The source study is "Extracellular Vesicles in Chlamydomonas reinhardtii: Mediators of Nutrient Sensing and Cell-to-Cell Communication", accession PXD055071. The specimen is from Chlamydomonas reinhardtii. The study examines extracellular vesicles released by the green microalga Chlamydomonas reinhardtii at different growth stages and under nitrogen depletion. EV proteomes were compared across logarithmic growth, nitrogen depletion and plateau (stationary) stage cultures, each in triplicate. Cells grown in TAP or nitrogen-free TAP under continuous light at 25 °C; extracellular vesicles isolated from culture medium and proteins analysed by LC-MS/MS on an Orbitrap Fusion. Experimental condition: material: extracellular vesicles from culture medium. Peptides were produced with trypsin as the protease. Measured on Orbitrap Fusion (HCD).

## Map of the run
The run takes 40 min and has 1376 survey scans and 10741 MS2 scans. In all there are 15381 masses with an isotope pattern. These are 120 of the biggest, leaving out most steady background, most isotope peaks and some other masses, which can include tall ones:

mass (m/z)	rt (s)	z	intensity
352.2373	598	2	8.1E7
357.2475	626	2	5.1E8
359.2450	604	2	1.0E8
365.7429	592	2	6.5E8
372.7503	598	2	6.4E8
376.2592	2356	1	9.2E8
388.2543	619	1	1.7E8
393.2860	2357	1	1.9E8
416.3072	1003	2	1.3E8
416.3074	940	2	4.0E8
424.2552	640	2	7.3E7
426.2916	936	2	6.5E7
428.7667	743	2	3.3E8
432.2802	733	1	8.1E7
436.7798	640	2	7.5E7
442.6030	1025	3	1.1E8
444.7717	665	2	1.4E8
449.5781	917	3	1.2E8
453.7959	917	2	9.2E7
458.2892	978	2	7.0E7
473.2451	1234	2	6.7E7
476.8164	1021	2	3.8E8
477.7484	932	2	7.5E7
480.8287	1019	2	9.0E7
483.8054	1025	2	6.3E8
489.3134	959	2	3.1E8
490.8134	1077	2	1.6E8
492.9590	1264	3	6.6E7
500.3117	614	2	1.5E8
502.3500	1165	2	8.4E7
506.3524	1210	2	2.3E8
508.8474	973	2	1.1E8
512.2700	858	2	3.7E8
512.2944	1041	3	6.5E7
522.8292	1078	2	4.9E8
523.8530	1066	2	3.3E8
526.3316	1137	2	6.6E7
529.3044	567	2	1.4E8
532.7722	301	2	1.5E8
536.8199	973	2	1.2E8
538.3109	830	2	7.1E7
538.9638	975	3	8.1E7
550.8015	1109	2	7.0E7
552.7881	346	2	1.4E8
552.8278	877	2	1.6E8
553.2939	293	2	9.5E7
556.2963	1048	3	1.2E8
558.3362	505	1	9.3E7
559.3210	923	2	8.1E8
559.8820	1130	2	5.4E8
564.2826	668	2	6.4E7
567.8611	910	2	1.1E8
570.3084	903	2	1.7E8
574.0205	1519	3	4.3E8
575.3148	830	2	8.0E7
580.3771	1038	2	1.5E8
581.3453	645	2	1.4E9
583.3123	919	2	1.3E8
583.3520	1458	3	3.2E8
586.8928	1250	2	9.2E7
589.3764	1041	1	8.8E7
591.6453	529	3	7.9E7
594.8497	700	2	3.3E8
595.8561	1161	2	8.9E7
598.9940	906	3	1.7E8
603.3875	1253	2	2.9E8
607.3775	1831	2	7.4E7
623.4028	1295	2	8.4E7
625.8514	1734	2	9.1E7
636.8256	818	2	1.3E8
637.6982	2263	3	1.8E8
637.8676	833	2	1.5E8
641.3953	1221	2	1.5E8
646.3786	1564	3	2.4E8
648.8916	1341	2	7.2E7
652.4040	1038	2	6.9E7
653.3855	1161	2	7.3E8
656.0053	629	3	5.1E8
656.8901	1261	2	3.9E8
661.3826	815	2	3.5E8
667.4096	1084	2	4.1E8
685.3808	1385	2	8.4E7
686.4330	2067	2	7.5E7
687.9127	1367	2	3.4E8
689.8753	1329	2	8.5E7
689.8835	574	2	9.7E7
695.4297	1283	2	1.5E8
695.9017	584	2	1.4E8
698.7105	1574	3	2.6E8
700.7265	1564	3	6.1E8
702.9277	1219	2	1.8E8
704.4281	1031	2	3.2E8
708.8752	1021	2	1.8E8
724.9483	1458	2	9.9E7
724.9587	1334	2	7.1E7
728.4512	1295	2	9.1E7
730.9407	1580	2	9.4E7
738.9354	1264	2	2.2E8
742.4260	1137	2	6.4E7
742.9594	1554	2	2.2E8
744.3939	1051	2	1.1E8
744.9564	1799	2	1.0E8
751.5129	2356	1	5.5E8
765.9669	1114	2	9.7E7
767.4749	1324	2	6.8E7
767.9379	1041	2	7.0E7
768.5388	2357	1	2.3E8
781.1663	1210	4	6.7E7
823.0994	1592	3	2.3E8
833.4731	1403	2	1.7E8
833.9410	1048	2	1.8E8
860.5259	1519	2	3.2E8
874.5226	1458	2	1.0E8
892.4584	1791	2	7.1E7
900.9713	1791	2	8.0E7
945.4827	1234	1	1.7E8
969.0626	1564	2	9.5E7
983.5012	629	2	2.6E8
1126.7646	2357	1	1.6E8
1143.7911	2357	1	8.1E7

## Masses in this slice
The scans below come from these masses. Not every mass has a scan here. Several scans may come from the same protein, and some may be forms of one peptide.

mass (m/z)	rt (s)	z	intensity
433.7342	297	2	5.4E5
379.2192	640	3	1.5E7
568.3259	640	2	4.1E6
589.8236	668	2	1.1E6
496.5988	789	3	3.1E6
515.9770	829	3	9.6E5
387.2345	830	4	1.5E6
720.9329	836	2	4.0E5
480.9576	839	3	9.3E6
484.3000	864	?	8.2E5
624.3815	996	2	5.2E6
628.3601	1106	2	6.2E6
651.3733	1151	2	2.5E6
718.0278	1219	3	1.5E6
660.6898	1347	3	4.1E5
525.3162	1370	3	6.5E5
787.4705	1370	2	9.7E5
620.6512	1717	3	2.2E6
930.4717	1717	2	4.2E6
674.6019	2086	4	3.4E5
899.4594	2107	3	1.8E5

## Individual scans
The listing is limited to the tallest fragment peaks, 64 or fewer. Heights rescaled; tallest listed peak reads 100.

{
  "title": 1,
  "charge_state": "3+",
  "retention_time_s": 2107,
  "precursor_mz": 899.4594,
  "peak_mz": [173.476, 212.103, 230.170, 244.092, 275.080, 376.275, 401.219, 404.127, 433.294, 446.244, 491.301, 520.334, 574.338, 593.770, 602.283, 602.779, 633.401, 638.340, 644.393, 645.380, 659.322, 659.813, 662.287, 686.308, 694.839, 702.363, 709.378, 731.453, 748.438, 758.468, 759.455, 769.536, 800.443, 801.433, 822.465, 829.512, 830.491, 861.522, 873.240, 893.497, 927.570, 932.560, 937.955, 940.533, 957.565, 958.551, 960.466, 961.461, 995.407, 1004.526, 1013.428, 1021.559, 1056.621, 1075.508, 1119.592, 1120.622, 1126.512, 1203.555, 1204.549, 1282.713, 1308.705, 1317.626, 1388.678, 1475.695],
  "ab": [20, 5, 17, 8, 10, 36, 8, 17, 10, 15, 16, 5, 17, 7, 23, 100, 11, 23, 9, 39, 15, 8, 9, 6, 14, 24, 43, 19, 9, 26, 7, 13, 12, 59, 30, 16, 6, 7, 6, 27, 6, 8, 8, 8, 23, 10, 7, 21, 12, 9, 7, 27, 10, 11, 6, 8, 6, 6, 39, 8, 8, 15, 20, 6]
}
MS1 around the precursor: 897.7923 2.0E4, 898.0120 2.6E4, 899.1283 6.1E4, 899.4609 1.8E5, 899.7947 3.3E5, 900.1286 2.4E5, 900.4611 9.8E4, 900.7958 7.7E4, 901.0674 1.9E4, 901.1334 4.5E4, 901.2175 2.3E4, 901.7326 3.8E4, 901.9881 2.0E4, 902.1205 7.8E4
What it could be:
1. (+229.16)-TN(+0.98)QQVC(+57.02)NELASTVQALAM(+15.99)DK(+229.16) | 95%
Fragment matches: 230.170 = whole tag | 244.092 = internal N(+0.98)Q | 275.080 = internal C(+57.02)N | 376.275 = y1 | 404.127 = internal C(+57.02)NE | 446.244 = b2 | 491.301 = y2 | 574.338 = y3-CH4SO | 638.340 = y3 | 645.380 = y4-CH4SO | 702.363 = b4 | 709.378 = y4 | 801.433 = b5 | 822.465 = y5 | 893.497 = y6 | 961.461 = b6 | 1004.526 = y7-NH3 | 1021.559 = y7 | 1056.621 = y8-CH4SO | 1075.508 = b7 | 1120.622 = y8 | 1204.549 = b8 | 1308.705 = y10 | 1317.626 = b9 | 1388.678 = b10 | 1475.695 = b11

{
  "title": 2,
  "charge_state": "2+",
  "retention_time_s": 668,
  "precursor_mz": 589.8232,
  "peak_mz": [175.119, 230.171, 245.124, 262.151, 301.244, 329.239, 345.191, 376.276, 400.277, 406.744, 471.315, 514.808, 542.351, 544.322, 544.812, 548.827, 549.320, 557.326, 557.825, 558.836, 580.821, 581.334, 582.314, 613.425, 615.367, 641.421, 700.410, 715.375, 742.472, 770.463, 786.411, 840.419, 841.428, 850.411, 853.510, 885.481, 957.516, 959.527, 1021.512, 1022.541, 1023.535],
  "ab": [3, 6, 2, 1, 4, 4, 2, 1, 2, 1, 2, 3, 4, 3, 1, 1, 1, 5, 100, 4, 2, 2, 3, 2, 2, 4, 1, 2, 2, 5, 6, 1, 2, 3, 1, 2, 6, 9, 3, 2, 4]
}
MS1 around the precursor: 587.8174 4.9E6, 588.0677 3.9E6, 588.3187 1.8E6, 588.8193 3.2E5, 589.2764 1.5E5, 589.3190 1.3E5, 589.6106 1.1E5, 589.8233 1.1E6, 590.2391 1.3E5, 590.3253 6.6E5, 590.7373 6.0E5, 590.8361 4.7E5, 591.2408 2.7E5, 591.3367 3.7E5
What it could be:
1. (+229.16)-VAAAVEM(+15.99)SR | 99%
Fragment matches: 175.119 = y1 | 230.171 = whole tag | 245.124 = y2-NH3 | 262.151 = y2 | 301.244 = a1 | 329.239 = b1 | 345.191 = y3-CH4SO | 400.277 = b2 | 471.315 = b3 | 542.351 = b4 | 557.825 = p-CH4SO²⁺ | 580.821 = p-H2O²⁺ | 613.425 = a5 | 641.421 = b5 | 715.375 = y7-CH4SO | 742.472 = a6 | 770.463 = b6 | 786.411 = y8-CH4SO | 850.411 = y8

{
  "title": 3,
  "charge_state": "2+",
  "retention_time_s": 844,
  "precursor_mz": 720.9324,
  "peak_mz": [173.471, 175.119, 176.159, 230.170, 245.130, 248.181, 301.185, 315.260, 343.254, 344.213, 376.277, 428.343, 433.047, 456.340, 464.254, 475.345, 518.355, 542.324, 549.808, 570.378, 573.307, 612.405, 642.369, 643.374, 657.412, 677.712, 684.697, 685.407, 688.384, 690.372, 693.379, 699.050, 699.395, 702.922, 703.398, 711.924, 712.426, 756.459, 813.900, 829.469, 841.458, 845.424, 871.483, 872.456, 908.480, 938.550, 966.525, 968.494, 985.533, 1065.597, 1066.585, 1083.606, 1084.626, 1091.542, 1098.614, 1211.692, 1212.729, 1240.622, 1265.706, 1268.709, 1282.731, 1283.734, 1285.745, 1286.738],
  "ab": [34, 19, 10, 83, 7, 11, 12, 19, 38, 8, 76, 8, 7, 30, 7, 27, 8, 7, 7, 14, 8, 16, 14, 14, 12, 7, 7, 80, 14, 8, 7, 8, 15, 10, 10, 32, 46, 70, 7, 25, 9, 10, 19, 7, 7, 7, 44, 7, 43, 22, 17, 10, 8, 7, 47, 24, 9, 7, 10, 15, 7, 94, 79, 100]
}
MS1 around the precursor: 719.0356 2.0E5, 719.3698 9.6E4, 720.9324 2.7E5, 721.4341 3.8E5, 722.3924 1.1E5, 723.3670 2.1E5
What it could be:
1. (+229.16)-LINDGSHVK(+229.16) | 99%
Fragment matches: 230.170 = whole tag | 315.260 = a1 | 343.254 = b1 | 376.277 = y1 | 428.343 = a2 | 456.340 = b2 | 475.345 = y2 | 549.808 = y8²⁺ | 570.378 = b3 | 612.405 = y3 | 657.412 = a4 | 685.407 = b4 | 711.924 = p-H2O²⁺ | 712.426 = p-NH3²⁺ | 756.459 = y5 | 829.469 = b6 | 871.483 = y6 | 966.525 = b7 | 968.494 = y7-NH3 | 985.533 = y7 | 1065.597 = b8 | 1098.614 = y8

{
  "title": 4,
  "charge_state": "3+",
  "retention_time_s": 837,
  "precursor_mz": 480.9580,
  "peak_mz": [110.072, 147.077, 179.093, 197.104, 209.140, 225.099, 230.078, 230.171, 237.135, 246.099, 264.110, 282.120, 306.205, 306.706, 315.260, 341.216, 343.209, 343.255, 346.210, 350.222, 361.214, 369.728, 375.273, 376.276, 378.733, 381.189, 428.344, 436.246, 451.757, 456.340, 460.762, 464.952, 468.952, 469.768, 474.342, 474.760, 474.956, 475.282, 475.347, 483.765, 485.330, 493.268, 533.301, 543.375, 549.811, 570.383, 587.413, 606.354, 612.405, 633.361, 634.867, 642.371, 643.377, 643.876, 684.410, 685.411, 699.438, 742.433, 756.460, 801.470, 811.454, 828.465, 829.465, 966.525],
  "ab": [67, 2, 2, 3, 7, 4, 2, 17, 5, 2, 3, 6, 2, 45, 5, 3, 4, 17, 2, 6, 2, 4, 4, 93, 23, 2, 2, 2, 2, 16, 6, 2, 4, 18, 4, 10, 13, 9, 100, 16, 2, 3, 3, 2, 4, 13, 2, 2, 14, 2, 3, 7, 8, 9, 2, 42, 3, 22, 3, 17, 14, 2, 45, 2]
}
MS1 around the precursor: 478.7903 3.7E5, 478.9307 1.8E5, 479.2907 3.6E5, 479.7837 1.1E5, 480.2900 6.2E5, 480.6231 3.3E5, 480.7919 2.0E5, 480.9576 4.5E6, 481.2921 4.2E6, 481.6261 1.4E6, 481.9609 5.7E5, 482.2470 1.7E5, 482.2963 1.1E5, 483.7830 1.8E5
Same neutral mass as scan 3, at another charge and at about the same time. Recurring here: that scan's b4, b6, b7, y1, y2, y3, y5 and y8²⁺.
What it could be:
1. (+229.16)-LINDGSHVK(+229.16) | 99%
Fragment matches: 110.072 = Imm-H | 197.104 = internal SH-CO | 209.140 = internal HV-CO | 225.099 = internal SH | 230.078 = internal ND | 230.171 = whole tag | 237.135 = internal HV | 264.110 = internal GSH-H2O | 282.120 = internal GSH | 306.706 = y3²⁺ | 315.260 = a1 | 341.216 = y4-H2O²⁺ | 343.255 = b1 | 350.222 = y4²⁺ | 369.728 = y5-H2O²⁺ | 376.276 = y1 | 378.733 = y5²⁺ | 381.189 = internal GSHV | 428.344 = a2 | 436.246 = y6²⁺ | 456.340 = b2 | 474.760 = b7-H2O²⁺ | 474.956 = p-H2O³⁺ | 475.282 = p-NH3³⁺ | 475.347 = y2 | 483.765 = b7²⁺ | 493.268 = y7²⁺ | 533.301 = b8²⁺ | 549.811 = y8²⁺ | 570.383 = b3 | 612.405 = y3 | 685.411 = b4 | 699.438 = y4 | 742.433 = b5 | 756.460 = y5 | 801.470 = a6 | 811.454 = b6-H2O | 829.465 = b6 | 966.525 = b7

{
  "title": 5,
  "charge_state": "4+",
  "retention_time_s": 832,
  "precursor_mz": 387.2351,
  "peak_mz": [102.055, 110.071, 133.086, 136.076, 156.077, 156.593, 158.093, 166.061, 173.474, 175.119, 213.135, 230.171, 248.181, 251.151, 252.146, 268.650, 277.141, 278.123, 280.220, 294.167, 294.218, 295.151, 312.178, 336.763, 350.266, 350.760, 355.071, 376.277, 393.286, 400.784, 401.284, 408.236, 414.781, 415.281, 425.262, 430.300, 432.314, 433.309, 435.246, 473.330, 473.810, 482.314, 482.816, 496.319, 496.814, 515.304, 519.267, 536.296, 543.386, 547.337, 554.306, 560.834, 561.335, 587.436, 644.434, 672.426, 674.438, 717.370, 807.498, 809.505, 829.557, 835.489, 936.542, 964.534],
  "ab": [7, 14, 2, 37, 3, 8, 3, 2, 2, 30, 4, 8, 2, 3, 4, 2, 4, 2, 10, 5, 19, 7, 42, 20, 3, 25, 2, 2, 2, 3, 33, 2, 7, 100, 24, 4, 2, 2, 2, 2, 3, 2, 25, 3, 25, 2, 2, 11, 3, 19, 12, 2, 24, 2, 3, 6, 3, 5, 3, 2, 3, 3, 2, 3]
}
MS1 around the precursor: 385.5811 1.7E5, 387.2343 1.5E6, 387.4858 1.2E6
What it could be:
1. (+229.16)-K(+229.16)LEYEIHR | 99%
Fragment matches: 102.055 = Imm-E | 110.071 = Imm-H | 136.076 = Imm-Y | 156.593 = y2²⁺ | 158.093 = y1-NH3 | 175.119 = y1 | 213.135 = y3²⁺ | 230.171 = whole tag | 251.151 = internal IH | 268.650 = y4-H2O²⁺ | 294.167 = y2-H2O | 294.218 = b1²⁺ | 295.151 = y2-NH3 | 312.178 = y2 | 350.760 = b2²⁺ | 408.236 = y3-NH3 | 415.281 = b3²⁺ | 425.262 = y3 | 496.814 = b4²⁺ | 536.296 = y4-H2O | 554.306 = y4 | 561.335 = b5²⁺ | 717.370 = y5 | 829.557 = b3

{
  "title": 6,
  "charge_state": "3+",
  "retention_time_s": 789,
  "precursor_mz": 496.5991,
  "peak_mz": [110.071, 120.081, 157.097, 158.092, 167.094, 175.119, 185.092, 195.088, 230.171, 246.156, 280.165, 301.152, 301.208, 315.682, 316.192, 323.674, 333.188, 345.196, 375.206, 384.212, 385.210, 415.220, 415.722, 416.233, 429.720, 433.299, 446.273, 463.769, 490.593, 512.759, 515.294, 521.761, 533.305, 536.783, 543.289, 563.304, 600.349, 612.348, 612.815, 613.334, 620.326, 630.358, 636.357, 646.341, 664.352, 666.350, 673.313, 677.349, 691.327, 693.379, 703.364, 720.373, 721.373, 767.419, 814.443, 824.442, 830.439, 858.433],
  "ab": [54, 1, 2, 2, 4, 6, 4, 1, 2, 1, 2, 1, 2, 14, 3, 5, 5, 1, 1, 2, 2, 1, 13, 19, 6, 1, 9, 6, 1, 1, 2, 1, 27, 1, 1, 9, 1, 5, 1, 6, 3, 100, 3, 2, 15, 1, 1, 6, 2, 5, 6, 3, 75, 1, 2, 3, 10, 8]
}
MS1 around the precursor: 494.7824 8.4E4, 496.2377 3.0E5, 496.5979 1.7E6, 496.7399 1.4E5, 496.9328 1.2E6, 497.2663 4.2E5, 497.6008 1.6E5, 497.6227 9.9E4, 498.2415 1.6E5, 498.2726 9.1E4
What it could be:
1. (+229.16)-ADFTGHPSISAR | 99%
Fragment matches: 110.071 = Imm-H | 120.081 = Imm-F | 157.097 = internal PS-CO | 158.092 = y1-NH3 | 167.094 = internal GH-CO | 175.119 = y1 | 185.092 = internal PS | 195.088 = internal GH | 230.171 = whole tag | 246.156 = y2 | 301.208 = b1 | 315.682 = y6²⁺ | 333.188 = y3 | 375.206 = y7-H2O²⁺ | 384.212 = y7²⁺ | 385.210 = internal PSIS | 416.233 = b2 | 429.720 = b6²⁺ | 446.273 = y4 | 490.593 = p-H2O³⁺ | 512.759 = b8-H2O²⁺ | 515.294 = y5-H2O | 521.761 = b8²⁺ | 533.305 = y5 | 536.783 = y10²⁺ | 563.304 = b3 | 612.348 = y6-H2O | 612.815 = b10-H2O²⁺ | 613.334 = y6-NH3 | 630.358 = y6 | 636.357 = a4 | 646.341 = b4-H2O | 664.352 = b4 | 693.379 = a5 | 703.364 = b5-H2O | 721.373 = b5 | 767.419 = y7 | 824.442 = y8 | 830.439 = a6 | 858.433 = b6

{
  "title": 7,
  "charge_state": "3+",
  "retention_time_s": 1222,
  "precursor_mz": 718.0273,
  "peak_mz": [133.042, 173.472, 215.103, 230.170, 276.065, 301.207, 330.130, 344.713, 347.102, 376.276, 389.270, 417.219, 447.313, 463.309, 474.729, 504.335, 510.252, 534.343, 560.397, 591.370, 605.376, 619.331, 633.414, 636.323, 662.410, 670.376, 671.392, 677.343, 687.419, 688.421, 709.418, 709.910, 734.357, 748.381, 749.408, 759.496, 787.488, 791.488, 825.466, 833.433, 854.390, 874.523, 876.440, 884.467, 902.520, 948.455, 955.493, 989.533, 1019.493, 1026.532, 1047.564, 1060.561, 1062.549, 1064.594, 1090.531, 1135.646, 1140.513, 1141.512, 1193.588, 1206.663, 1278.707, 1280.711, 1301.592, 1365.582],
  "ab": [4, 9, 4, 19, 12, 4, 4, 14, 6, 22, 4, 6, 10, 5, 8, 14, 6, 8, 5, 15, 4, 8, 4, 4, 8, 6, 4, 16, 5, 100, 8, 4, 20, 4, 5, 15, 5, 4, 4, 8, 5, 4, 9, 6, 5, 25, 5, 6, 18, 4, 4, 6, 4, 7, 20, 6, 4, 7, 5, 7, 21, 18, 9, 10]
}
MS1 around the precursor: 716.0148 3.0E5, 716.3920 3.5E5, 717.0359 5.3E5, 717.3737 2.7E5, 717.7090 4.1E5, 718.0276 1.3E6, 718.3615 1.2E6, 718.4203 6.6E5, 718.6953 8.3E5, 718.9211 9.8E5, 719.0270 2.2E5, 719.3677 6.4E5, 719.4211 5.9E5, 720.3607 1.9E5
What it could be:
1. (+229.16)-M(+15.99)ELDVDAAC(+57.02)DVPSQK(+229.16) | 99%
Fragment matches: 133.042 = Imm-C(cam) | 215.103 = internal DV | 230.170 = whole tag | 276.065 = internal C(+57.02)D | 330.130 = internal DVD | 344.713 = y4²⁺ | 347.102 = internal AC(+57.02)D | 376.276 = y1 | 504.335 = y2 | 591.370 = y3 | 619.331 = b3 | 671.392 = y4-NH3 | 688.421 = y4 | 734.357 = b4 | 787.488 = y5 | 833.433 = b5 | 902.520 = y6 | 948.455 = b6 | 955.493 = b7-CH4SO | 1019.493 = b7 | 1026.532 = b8-CH4SO | 1062.549 = y7 | 1090.531 = b8 | 1301.592 = b10-CH4SO | 1365.582 = b10

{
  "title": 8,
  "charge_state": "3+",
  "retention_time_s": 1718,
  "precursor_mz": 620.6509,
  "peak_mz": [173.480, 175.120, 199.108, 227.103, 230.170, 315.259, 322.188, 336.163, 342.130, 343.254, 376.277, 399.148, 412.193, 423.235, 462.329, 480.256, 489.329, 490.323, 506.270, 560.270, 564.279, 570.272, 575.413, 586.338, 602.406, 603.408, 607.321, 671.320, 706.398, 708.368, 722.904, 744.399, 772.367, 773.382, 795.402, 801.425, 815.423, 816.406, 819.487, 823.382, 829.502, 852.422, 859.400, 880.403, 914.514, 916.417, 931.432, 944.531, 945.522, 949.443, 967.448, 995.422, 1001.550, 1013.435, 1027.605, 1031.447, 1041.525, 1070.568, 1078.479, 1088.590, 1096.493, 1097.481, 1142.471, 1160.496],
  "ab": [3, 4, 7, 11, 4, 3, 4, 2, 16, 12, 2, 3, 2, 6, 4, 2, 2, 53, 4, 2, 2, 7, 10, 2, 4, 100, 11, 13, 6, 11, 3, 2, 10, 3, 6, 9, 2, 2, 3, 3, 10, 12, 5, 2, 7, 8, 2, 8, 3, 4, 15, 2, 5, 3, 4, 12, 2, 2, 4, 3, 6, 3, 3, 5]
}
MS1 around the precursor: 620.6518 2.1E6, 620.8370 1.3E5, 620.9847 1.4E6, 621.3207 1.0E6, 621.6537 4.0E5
What it could be:
1. (+229.16)-LFLPEDGSTTM(+15.99)TFR | 99%
Fragment matches: 175.120 = y1 | 199.108 = internal PE-CO | 227.103 = internal PE | 230.170 = whole tag | 315.259 = a1 | 322.188 = y2 | 336.163 = y5²⁺ | 342.130 = internal PED | 343.254 = b1 | 423.235 = y3 | 462.329 = a2 | 490.323 = b2 | 506.270 = y4-CH4SO | 570.272 = y4 | 575.413 = a3 | 603.408 = b3 | 607.321 = y5-CH4SO | 671.320 = y5 | 708.368 = y6-CH4SO | 772.367 = y6 | 795.402 = y7-CH4SO | 829.502 = b5 | 852.422 = y8-CH4SO | 859.400 = y7 | 916.417 = y8 | 944.531 = b6 | 967.448 = y9-CH4SO | 1001.550 = b7 | 1013.435 = y9-H2O | 1031.447 = y9 | 1070.568 = b8-H2O | 1088.590 = b8 | 1096.493 = y10-CH4SO | 1142.471 = y10-H2O | 1160.496 = y10

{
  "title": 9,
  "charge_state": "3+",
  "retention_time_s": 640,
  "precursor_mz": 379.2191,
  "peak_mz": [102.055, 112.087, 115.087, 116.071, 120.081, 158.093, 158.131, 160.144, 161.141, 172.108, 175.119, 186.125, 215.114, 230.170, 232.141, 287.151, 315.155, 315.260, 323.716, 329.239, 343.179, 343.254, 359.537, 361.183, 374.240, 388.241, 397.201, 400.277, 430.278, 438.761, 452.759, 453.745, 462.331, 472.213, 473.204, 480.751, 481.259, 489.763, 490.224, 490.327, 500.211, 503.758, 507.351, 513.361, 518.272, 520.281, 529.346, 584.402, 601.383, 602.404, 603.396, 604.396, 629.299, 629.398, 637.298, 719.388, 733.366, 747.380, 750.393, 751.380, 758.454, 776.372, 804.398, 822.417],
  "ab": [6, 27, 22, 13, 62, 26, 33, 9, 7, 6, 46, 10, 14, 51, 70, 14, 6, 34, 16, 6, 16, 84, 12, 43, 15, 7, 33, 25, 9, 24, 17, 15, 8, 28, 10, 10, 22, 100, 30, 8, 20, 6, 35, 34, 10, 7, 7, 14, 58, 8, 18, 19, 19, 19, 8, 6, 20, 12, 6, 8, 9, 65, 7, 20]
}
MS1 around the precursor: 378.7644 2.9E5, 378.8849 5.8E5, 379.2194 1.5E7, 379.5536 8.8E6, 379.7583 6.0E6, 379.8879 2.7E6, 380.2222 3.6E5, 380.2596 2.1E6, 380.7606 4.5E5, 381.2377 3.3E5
What it could be:
1. (+229.16)-IFREEGR | 99%
Fragment matches: 102.055 = Imm-E | 112.087 = Imm-R-NH3 | 120.081 = Imm-F | 158.093 = y1-NH3 | 175.119 = y1 | 215.114 = y2-NH3 | 230.170 = whole tag | 232.141 = y2 | 315.155 = y5-NH3²⁺ | 315.260 = a1 | 323.716 = b3²⁺ | 343.254 = b1 | 361.183 = y3 | 388.241 = b4²⁺ | 397.201 = y6²⁺ | 452.759 = b5²⁺ | 462.331 = a2 | 472.213 = y4-H2O | 473.204 = y4-NH3 | 490.224 = y4 | 490.327 = b2 | 629.299 = y5-NH3 | 629.398 = b3-NH3 | 776.372 = y6-NH3

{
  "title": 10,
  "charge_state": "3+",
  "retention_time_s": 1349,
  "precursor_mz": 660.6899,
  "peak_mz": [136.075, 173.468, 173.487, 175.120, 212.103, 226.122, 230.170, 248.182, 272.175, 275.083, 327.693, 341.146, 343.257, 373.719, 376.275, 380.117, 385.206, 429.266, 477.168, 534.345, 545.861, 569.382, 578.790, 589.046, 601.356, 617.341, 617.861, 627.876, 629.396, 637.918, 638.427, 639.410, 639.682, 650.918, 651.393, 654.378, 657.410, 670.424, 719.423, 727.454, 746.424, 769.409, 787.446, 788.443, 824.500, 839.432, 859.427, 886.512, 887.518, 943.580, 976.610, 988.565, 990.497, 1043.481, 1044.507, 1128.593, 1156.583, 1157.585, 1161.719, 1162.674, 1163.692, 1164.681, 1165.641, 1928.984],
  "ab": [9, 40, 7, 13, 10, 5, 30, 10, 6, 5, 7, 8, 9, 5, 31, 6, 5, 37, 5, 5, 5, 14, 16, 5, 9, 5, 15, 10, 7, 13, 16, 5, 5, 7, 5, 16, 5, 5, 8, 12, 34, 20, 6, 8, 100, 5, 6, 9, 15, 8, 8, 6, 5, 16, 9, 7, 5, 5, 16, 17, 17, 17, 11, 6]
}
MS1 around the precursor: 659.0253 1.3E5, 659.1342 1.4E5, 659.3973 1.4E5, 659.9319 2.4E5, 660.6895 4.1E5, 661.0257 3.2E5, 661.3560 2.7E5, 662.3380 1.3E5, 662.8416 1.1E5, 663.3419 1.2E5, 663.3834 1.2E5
What it could be:
1. (+229.16)-AGAPQDC(+57.02)NLPGTPAIIR | 99%
Fragment matches: 175.120 = y1 | 226.122 = internal GAP | 230.170 = whole tag | 341.146 = internal PQD | 429.266 = b3 | 569.382 = y5 | 654.378 = b5 | 670.424 = y6 | 727.454 = y7 | 769.409 = b6 | 824.500 = y8 | 1043.481 = b8 | 1156.583 = b9 | 1157.585 = b9 isotope

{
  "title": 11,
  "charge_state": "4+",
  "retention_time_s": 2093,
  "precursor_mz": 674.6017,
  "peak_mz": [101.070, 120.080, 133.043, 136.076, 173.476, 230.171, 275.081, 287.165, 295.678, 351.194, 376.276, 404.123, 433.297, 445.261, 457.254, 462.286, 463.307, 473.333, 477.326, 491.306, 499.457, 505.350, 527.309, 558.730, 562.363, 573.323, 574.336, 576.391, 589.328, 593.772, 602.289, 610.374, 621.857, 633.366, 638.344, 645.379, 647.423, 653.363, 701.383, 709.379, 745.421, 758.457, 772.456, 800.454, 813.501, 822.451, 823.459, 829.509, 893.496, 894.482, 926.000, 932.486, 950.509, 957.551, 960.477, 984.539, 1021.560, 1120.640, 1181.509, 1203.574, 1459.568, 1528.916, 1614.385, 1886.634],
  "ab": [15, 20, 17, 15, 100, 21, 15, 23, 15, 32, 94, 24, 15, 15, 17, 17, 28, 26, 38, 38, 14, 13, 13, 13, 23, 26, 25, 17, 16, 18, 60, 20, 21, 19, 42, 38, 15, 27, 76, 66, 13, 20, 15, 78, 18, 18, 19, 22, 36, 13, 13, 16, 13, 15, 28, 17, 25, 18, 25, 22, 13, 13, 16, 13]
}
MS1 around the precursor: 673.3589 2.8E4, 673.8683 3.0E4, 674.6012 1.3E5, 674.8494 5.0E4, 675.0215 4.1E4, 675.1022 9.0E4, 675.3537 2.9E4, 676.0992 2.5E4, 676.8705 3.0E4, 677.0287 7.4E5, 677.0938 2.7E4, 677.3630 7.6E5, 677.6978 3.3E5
Against scan 1, the neutral mass is about 0.98 Da lighter. Shared peaks include that scan's y1, y2, y3, y4, y5, y6, y7 and y8. Shifted by that mass: scan 1's b2 to 445.261, b4 to 701.383, b5 to 800.454, b6 to 960.477, b8 to 1203.574.
What it could be:
1. (+229.16)-TNQQVC(+57.02)NELASTVQALAM(+15.99)DK(+229.16) | 99%
Fragment matches: 101.070 = Imm-Q | 133.043 = Imm-C(cam) | 230.171 = whole tag | 376.276 = y1 | 404.123 = internal C(+57.02)NE | 445.261 = b2 | 491.306 = y2 | 573.323 = b3 | 638.344 = y3 | 645.379 = y4-CH4SO | 701.383 = b4 | 709.379 = y4 | 772.456 = a5 | 800.454 = b5 | 822.451 = y5 | 893.496 = y6 | 932.486 = a6 | 960.477 = b6 | 1021.560 = y7 | 1120.640 = y8 | 1203.574 = b8

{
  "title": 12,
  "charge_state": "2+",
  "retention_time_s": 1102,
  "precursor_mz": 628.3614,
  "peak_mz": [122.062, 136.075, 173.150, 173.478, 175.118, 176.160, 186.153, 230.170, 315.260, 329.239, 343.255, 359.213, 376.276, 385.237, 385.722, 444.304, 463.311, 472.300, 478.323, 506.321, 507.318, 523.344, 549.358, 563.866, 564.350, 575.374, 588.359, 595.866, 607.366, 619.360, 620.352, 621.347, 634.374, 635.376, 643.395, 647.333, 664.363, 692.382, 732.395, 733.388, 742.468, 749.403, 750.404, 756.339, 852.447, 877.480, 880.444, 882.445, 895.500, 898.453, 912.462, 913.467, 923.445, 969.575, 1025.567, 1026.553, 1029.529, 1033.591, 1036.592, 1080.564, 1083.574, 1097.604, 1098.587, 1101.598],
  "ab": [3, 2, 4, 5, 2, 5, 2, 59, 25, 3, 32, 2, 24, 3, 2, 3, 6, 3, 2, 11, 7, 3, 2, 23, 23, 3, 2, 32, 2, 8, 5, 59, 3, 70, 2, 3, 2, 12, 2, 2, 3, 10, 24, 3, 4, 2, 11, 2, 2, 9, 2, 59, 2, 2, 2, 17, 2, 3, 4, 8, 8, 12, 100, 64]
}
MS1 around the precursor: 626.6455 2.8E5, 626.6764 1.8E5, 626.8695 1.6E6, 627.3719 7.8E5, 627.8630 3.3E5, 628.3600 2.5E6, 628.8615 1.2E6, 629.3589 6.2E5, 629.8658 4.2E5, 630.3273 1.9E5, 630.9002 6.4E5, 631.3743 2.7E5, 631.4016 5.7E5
What it could be:
1. (+229.16)-IYDAGMK(+229.16) | 99%
Fragment matches: 136.075 = Imm-Y | 230.170 = whole tag | 315.260 = a1 | 343.255 = b1 | 376.276 = y1 | 478.323 = a2 | 506.321 = b2 | 507.318 = y2 | 619.360 = p-H2O²⁺ | 621.347 = b3 | 635.376 = y4 | 692.382 = b4 | 732.395 = y5-H2O | 749.403 = b5 | 750.404 = y5 | 852.447 = a6 | 880.444 = b6 | 913.467 = y6

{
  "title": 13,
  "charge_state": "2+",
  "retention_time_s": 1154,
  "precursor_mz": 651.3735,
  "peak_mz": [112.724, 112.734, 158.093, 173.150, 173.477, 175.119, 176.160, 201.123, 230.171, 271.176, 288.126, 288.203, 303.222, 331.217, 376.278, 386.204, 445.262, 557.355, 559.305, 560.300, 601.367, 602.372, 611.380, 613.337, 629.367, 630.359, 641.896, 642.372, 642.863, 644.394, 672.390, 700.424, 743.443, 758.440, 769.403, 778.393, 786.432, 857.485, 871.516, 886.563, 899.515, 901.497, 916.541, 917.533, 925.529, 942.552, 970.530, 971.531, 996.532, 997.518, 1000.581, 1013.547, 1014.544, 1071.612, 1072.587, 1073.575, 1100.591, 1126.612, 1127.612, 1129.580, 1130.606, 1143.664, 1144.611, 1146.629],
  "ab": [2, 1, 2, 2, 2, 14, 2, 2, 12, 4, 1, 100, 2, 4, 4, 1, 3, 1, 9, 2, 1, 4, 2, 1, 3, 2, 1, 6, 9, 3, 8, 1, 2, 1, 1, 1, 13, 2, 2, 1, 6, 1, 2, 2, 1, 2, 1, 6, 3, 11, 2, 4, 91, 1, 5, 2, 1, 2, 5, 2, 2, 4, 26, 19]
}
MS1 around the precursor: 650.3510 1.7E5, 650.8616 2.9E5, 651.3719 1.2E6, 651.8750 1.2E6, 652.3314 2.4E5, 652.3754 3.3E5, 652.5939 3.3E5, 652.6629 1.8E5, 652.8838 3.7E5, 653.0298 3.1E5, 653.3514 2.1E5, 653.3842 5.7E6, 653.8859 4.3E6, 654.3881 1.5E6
What it could be:
1. (+229.16)-TNNLNLDIR | 99%
Fragment matches: 158.093 = y1-NH3 | 175.119 = y1 | 230.171 = whole tag | 271.176 = y2-NH3 | 288.203 = y2 | 303.222 = a1 | 331.217 = b1 | 386.204 = y3-NH3 | 445.262 = b2 | 559.305 = b3 | 613.337 = y5-NH3 | 630.359 = y5 | 642.372 = p-H2O²⁺ | 642.863 = p-NH3²⁺ | 644.394 = a4 | 672.390 = b4 | 743.443 = y6 | 758.440 = a5 | 769.403 = b5-NH3 | 786.432 = b5 | 857.485 = y7 | 871.516 = a6 | 899.515 = b6 | 971.531 = y8 | 996.532 = b7-H2O | 997.518 = b7-NH3 | 1014.544 = b7

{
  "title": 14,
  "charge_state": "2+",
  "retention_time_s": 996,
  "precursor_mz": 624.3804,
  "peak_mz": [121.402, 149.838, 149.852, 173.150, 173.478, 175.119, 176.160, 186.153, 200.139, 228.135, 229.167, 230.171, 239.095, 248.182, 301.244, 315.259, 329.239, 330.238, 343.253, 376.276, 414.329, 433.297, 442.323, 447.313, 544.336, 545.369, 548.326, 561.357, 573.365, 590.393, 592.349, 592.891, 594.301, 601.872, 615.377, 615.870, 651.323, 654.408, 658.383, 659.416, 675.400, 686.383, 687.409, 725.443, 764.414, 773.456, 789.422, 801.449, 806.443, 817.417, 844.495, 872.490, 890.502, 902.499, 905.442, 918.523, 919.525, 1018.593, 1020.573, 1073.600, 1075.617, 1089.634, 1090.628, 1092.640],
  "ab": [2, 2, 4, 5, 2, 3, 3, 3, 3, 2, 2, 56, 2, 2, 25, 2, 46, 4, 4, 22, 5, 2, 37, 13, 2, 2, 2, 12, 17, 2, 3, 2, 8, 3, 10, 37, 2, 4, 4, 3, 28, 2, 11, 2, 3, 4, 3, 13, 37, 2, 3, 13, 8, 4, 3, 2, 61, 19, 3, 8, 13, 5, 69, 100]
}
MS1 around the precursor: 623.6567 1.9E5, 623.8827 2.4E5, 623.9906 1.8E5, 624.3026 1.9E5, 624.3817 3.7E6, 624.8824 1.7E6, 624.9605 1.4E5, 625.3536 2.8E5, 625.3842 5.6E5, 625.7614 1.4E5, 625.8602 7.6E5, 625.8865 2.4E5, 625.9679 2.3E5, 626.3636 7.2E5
What it could be:
1. (+229.16)-VLMNNAK(+229.16) | 99%
Fragment matches: 230.171 = whole tag | 301.244 = a1 | 329.239 = b1 | 376.276 = y1 | 414.329 = a2 | 442.323 = b2 | 447.313 = y2 | 544.336 = y3-NH3 | 545.369 = a3 | 561.357 = y3 | 573.365 = b3 | 615.377 = p-H2O²⁺ | 615.870 = p-NH3²⁺ | 659.416 = a4 | 675.400 = y4 | 687.409 = b4 | 773.456 = a5 | 789.422 = y5-NH3 | 801.449 = b5 | 806.443 = y5 | 844.495 = a6 | 872.490 = b6 | 902.499 = y6-NH3 | 919.525 = y6

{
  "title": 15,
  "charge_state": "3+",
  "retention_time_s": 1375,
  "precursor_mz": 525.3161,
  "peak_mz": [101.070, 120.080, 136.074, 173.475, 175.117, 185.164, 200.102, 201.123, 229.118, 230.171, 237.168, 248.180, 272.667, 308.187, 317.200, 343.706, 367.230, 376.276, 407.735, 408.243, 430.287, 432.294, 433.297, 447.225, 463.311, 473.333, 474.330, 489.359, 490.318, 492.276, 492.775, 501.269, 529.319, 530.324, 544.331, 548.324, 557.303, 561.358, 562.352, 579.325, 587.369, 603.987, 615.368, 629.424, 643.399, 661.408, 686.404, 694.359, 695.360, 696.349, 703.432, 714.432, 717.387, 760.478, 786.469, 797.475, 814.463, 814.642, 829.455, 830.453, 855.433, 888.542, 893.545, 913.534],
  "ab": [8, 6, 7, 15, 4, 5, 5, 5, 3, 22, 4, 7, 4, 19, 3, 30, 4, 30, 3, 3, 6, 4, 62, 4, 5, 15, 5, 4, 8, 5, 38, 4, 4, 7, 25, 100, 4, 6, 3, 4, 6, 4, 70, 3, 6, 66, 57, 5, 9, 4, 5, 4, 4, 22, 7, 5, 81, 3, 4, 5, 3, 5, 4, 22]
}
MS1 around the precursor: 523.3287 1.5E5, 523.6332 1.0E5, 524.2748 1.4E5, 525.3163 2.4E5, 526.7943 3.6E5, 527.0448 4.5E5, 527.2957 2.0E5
What it could be:
1. (+229.16)-SINAAQVIDGK(+229.16) | 99%
Fragment matches: 101.070 = Imm-Q | 200.102 = internal AQ | 201.123 = internal ID-CO | 229.118 = internal ID | 230.171 = whole tag | 317.200 = b1 | 376.276 = y1 | 430.287 = b2 | 433.297 = y2 | 544.331 = b3 | 548.324 = y3 | 587.369 = a4 | 615.368 = b4 | 643.399 = y4-H2O | 661.408 = y4 | 686.404 = b5 | 760.478 = y5 | 786.469 = a6 | 814.463 = b6 | 888.542 = y6 | 913.534 = b7

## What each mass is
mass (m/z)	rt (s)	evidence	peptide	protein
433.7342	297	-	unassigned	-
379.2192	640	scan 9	(+229.16)-IFREEGR	Uncharacterized protein (A8IZK3)
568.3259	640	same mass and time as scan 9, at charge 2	(+229.16)-IFREEGR	Uncharacterized protein (A8IZK3)
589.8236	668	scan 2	(+229.16)-VAAAVEM(+15.99)SR	Uncharacterized protein (A8JFQ9)
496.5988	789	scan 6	(+229.16)-ADFTGHPSISAR	Uncharacterized protein (A8JFQ9)
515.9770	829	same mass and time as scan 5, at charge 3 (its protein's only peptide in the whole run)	(+229.16)-K(+229.16)LEYEIHR	AP complex subunit sigma (A8I7J8) (rests on one peptide)
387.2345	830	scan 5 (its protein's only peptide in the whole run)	(+229.16)-K(+229.16)LEYEIHR	AP complex subunit sigma (A8I7J8) (rests on one peptide)
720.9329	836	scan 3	(+229.16)-LINDGSHVK(+229.16)	Uncharacterized protein (A8IZK3)
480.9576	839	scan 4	(+229.16)-LINDGSHVK(+229.16)	Uncharacterized protein (A8IZK3)
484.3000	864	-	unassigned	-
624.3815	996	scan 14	(+229.16)-VLMNNAK(+229.16)	Uncharacterized protein (A8JFQ9)
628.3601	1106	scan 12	(+229.16)-IYDAGMK(+229.16)	Uncharacterized protein (A8IZK3)
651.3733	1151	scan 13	(+229.16)-TNNLNLDIR	Pherophorin domain-containing protein (A0A2K3DT09)
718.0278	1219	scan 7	(+229.16)-M(+15.99)ELDVDAAC(+57.02)DVPSQK(+229.16)	Pherophorin domain-containing protein (A0A2K3DT09)
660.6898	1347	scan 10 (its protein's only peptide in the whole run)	(+229.16)-AGAPQDC(+57.02)NLPGTPAIIR	Uncharacterized protein (A0A2K3DD14) (rests on one peptide)
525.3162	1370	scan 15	(+229.16)-SINAAQVIDGK(+229.16)	Uncharacterized protein (A8JFQ9)
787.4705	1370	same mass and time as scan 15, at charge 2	(+229.16)-SINAAQVIDGK(+229.16)	Uncharacterized protein (A8JFQ9)
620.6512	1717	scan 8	(+229.16)-LFLPEDGSTTM(+15.99)TFR	Uncharacterized protein (A8JFQ9)
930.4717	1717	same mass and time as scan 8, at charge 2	(+229.16)-LFLPEDGSTTM(+15.99)TFR	Uncharacterized protein (A8JFQ9)
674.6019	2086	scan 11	(+229.16)-TNQQVC(+57.02)NELASTVQALAM(+15.99)DK(+229.16)	Pherophorin domain-containing protein (A0A2K3DT09)
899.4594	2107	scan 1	(+229.16)-TN(+0.98)QQVC(+57.02)NELASTVQALAM(+15.99)DK(+229.16)	Pherophorin domain-containing protein (A0A2K3DT09)

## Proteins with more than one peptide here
- Scans 1, 7, 11 and 13: 3 peptides of Pherophorin domain-containing protein (CHLRE_05g238687v5, A0A2K3DT09). These scans cover residues 92-106, 472-491 and 703-711 of its 768 residues.
- Scans 2, 6, 8, 14 and 15: 5 peptides of Uncharacterized protein (CHLRE_11g475150v5, A8JFQ9). These scans cover residues 56-64, 102-115, 176-194 and 228-238 of its 361 residues.
- Scans 3, 4, 9 and 12: 3 peptides of Uncharacterized protein (CHLRE_09g388200v5, A8IZK3). These scans cover residues 33-39 and 183-198 of its 230 residues.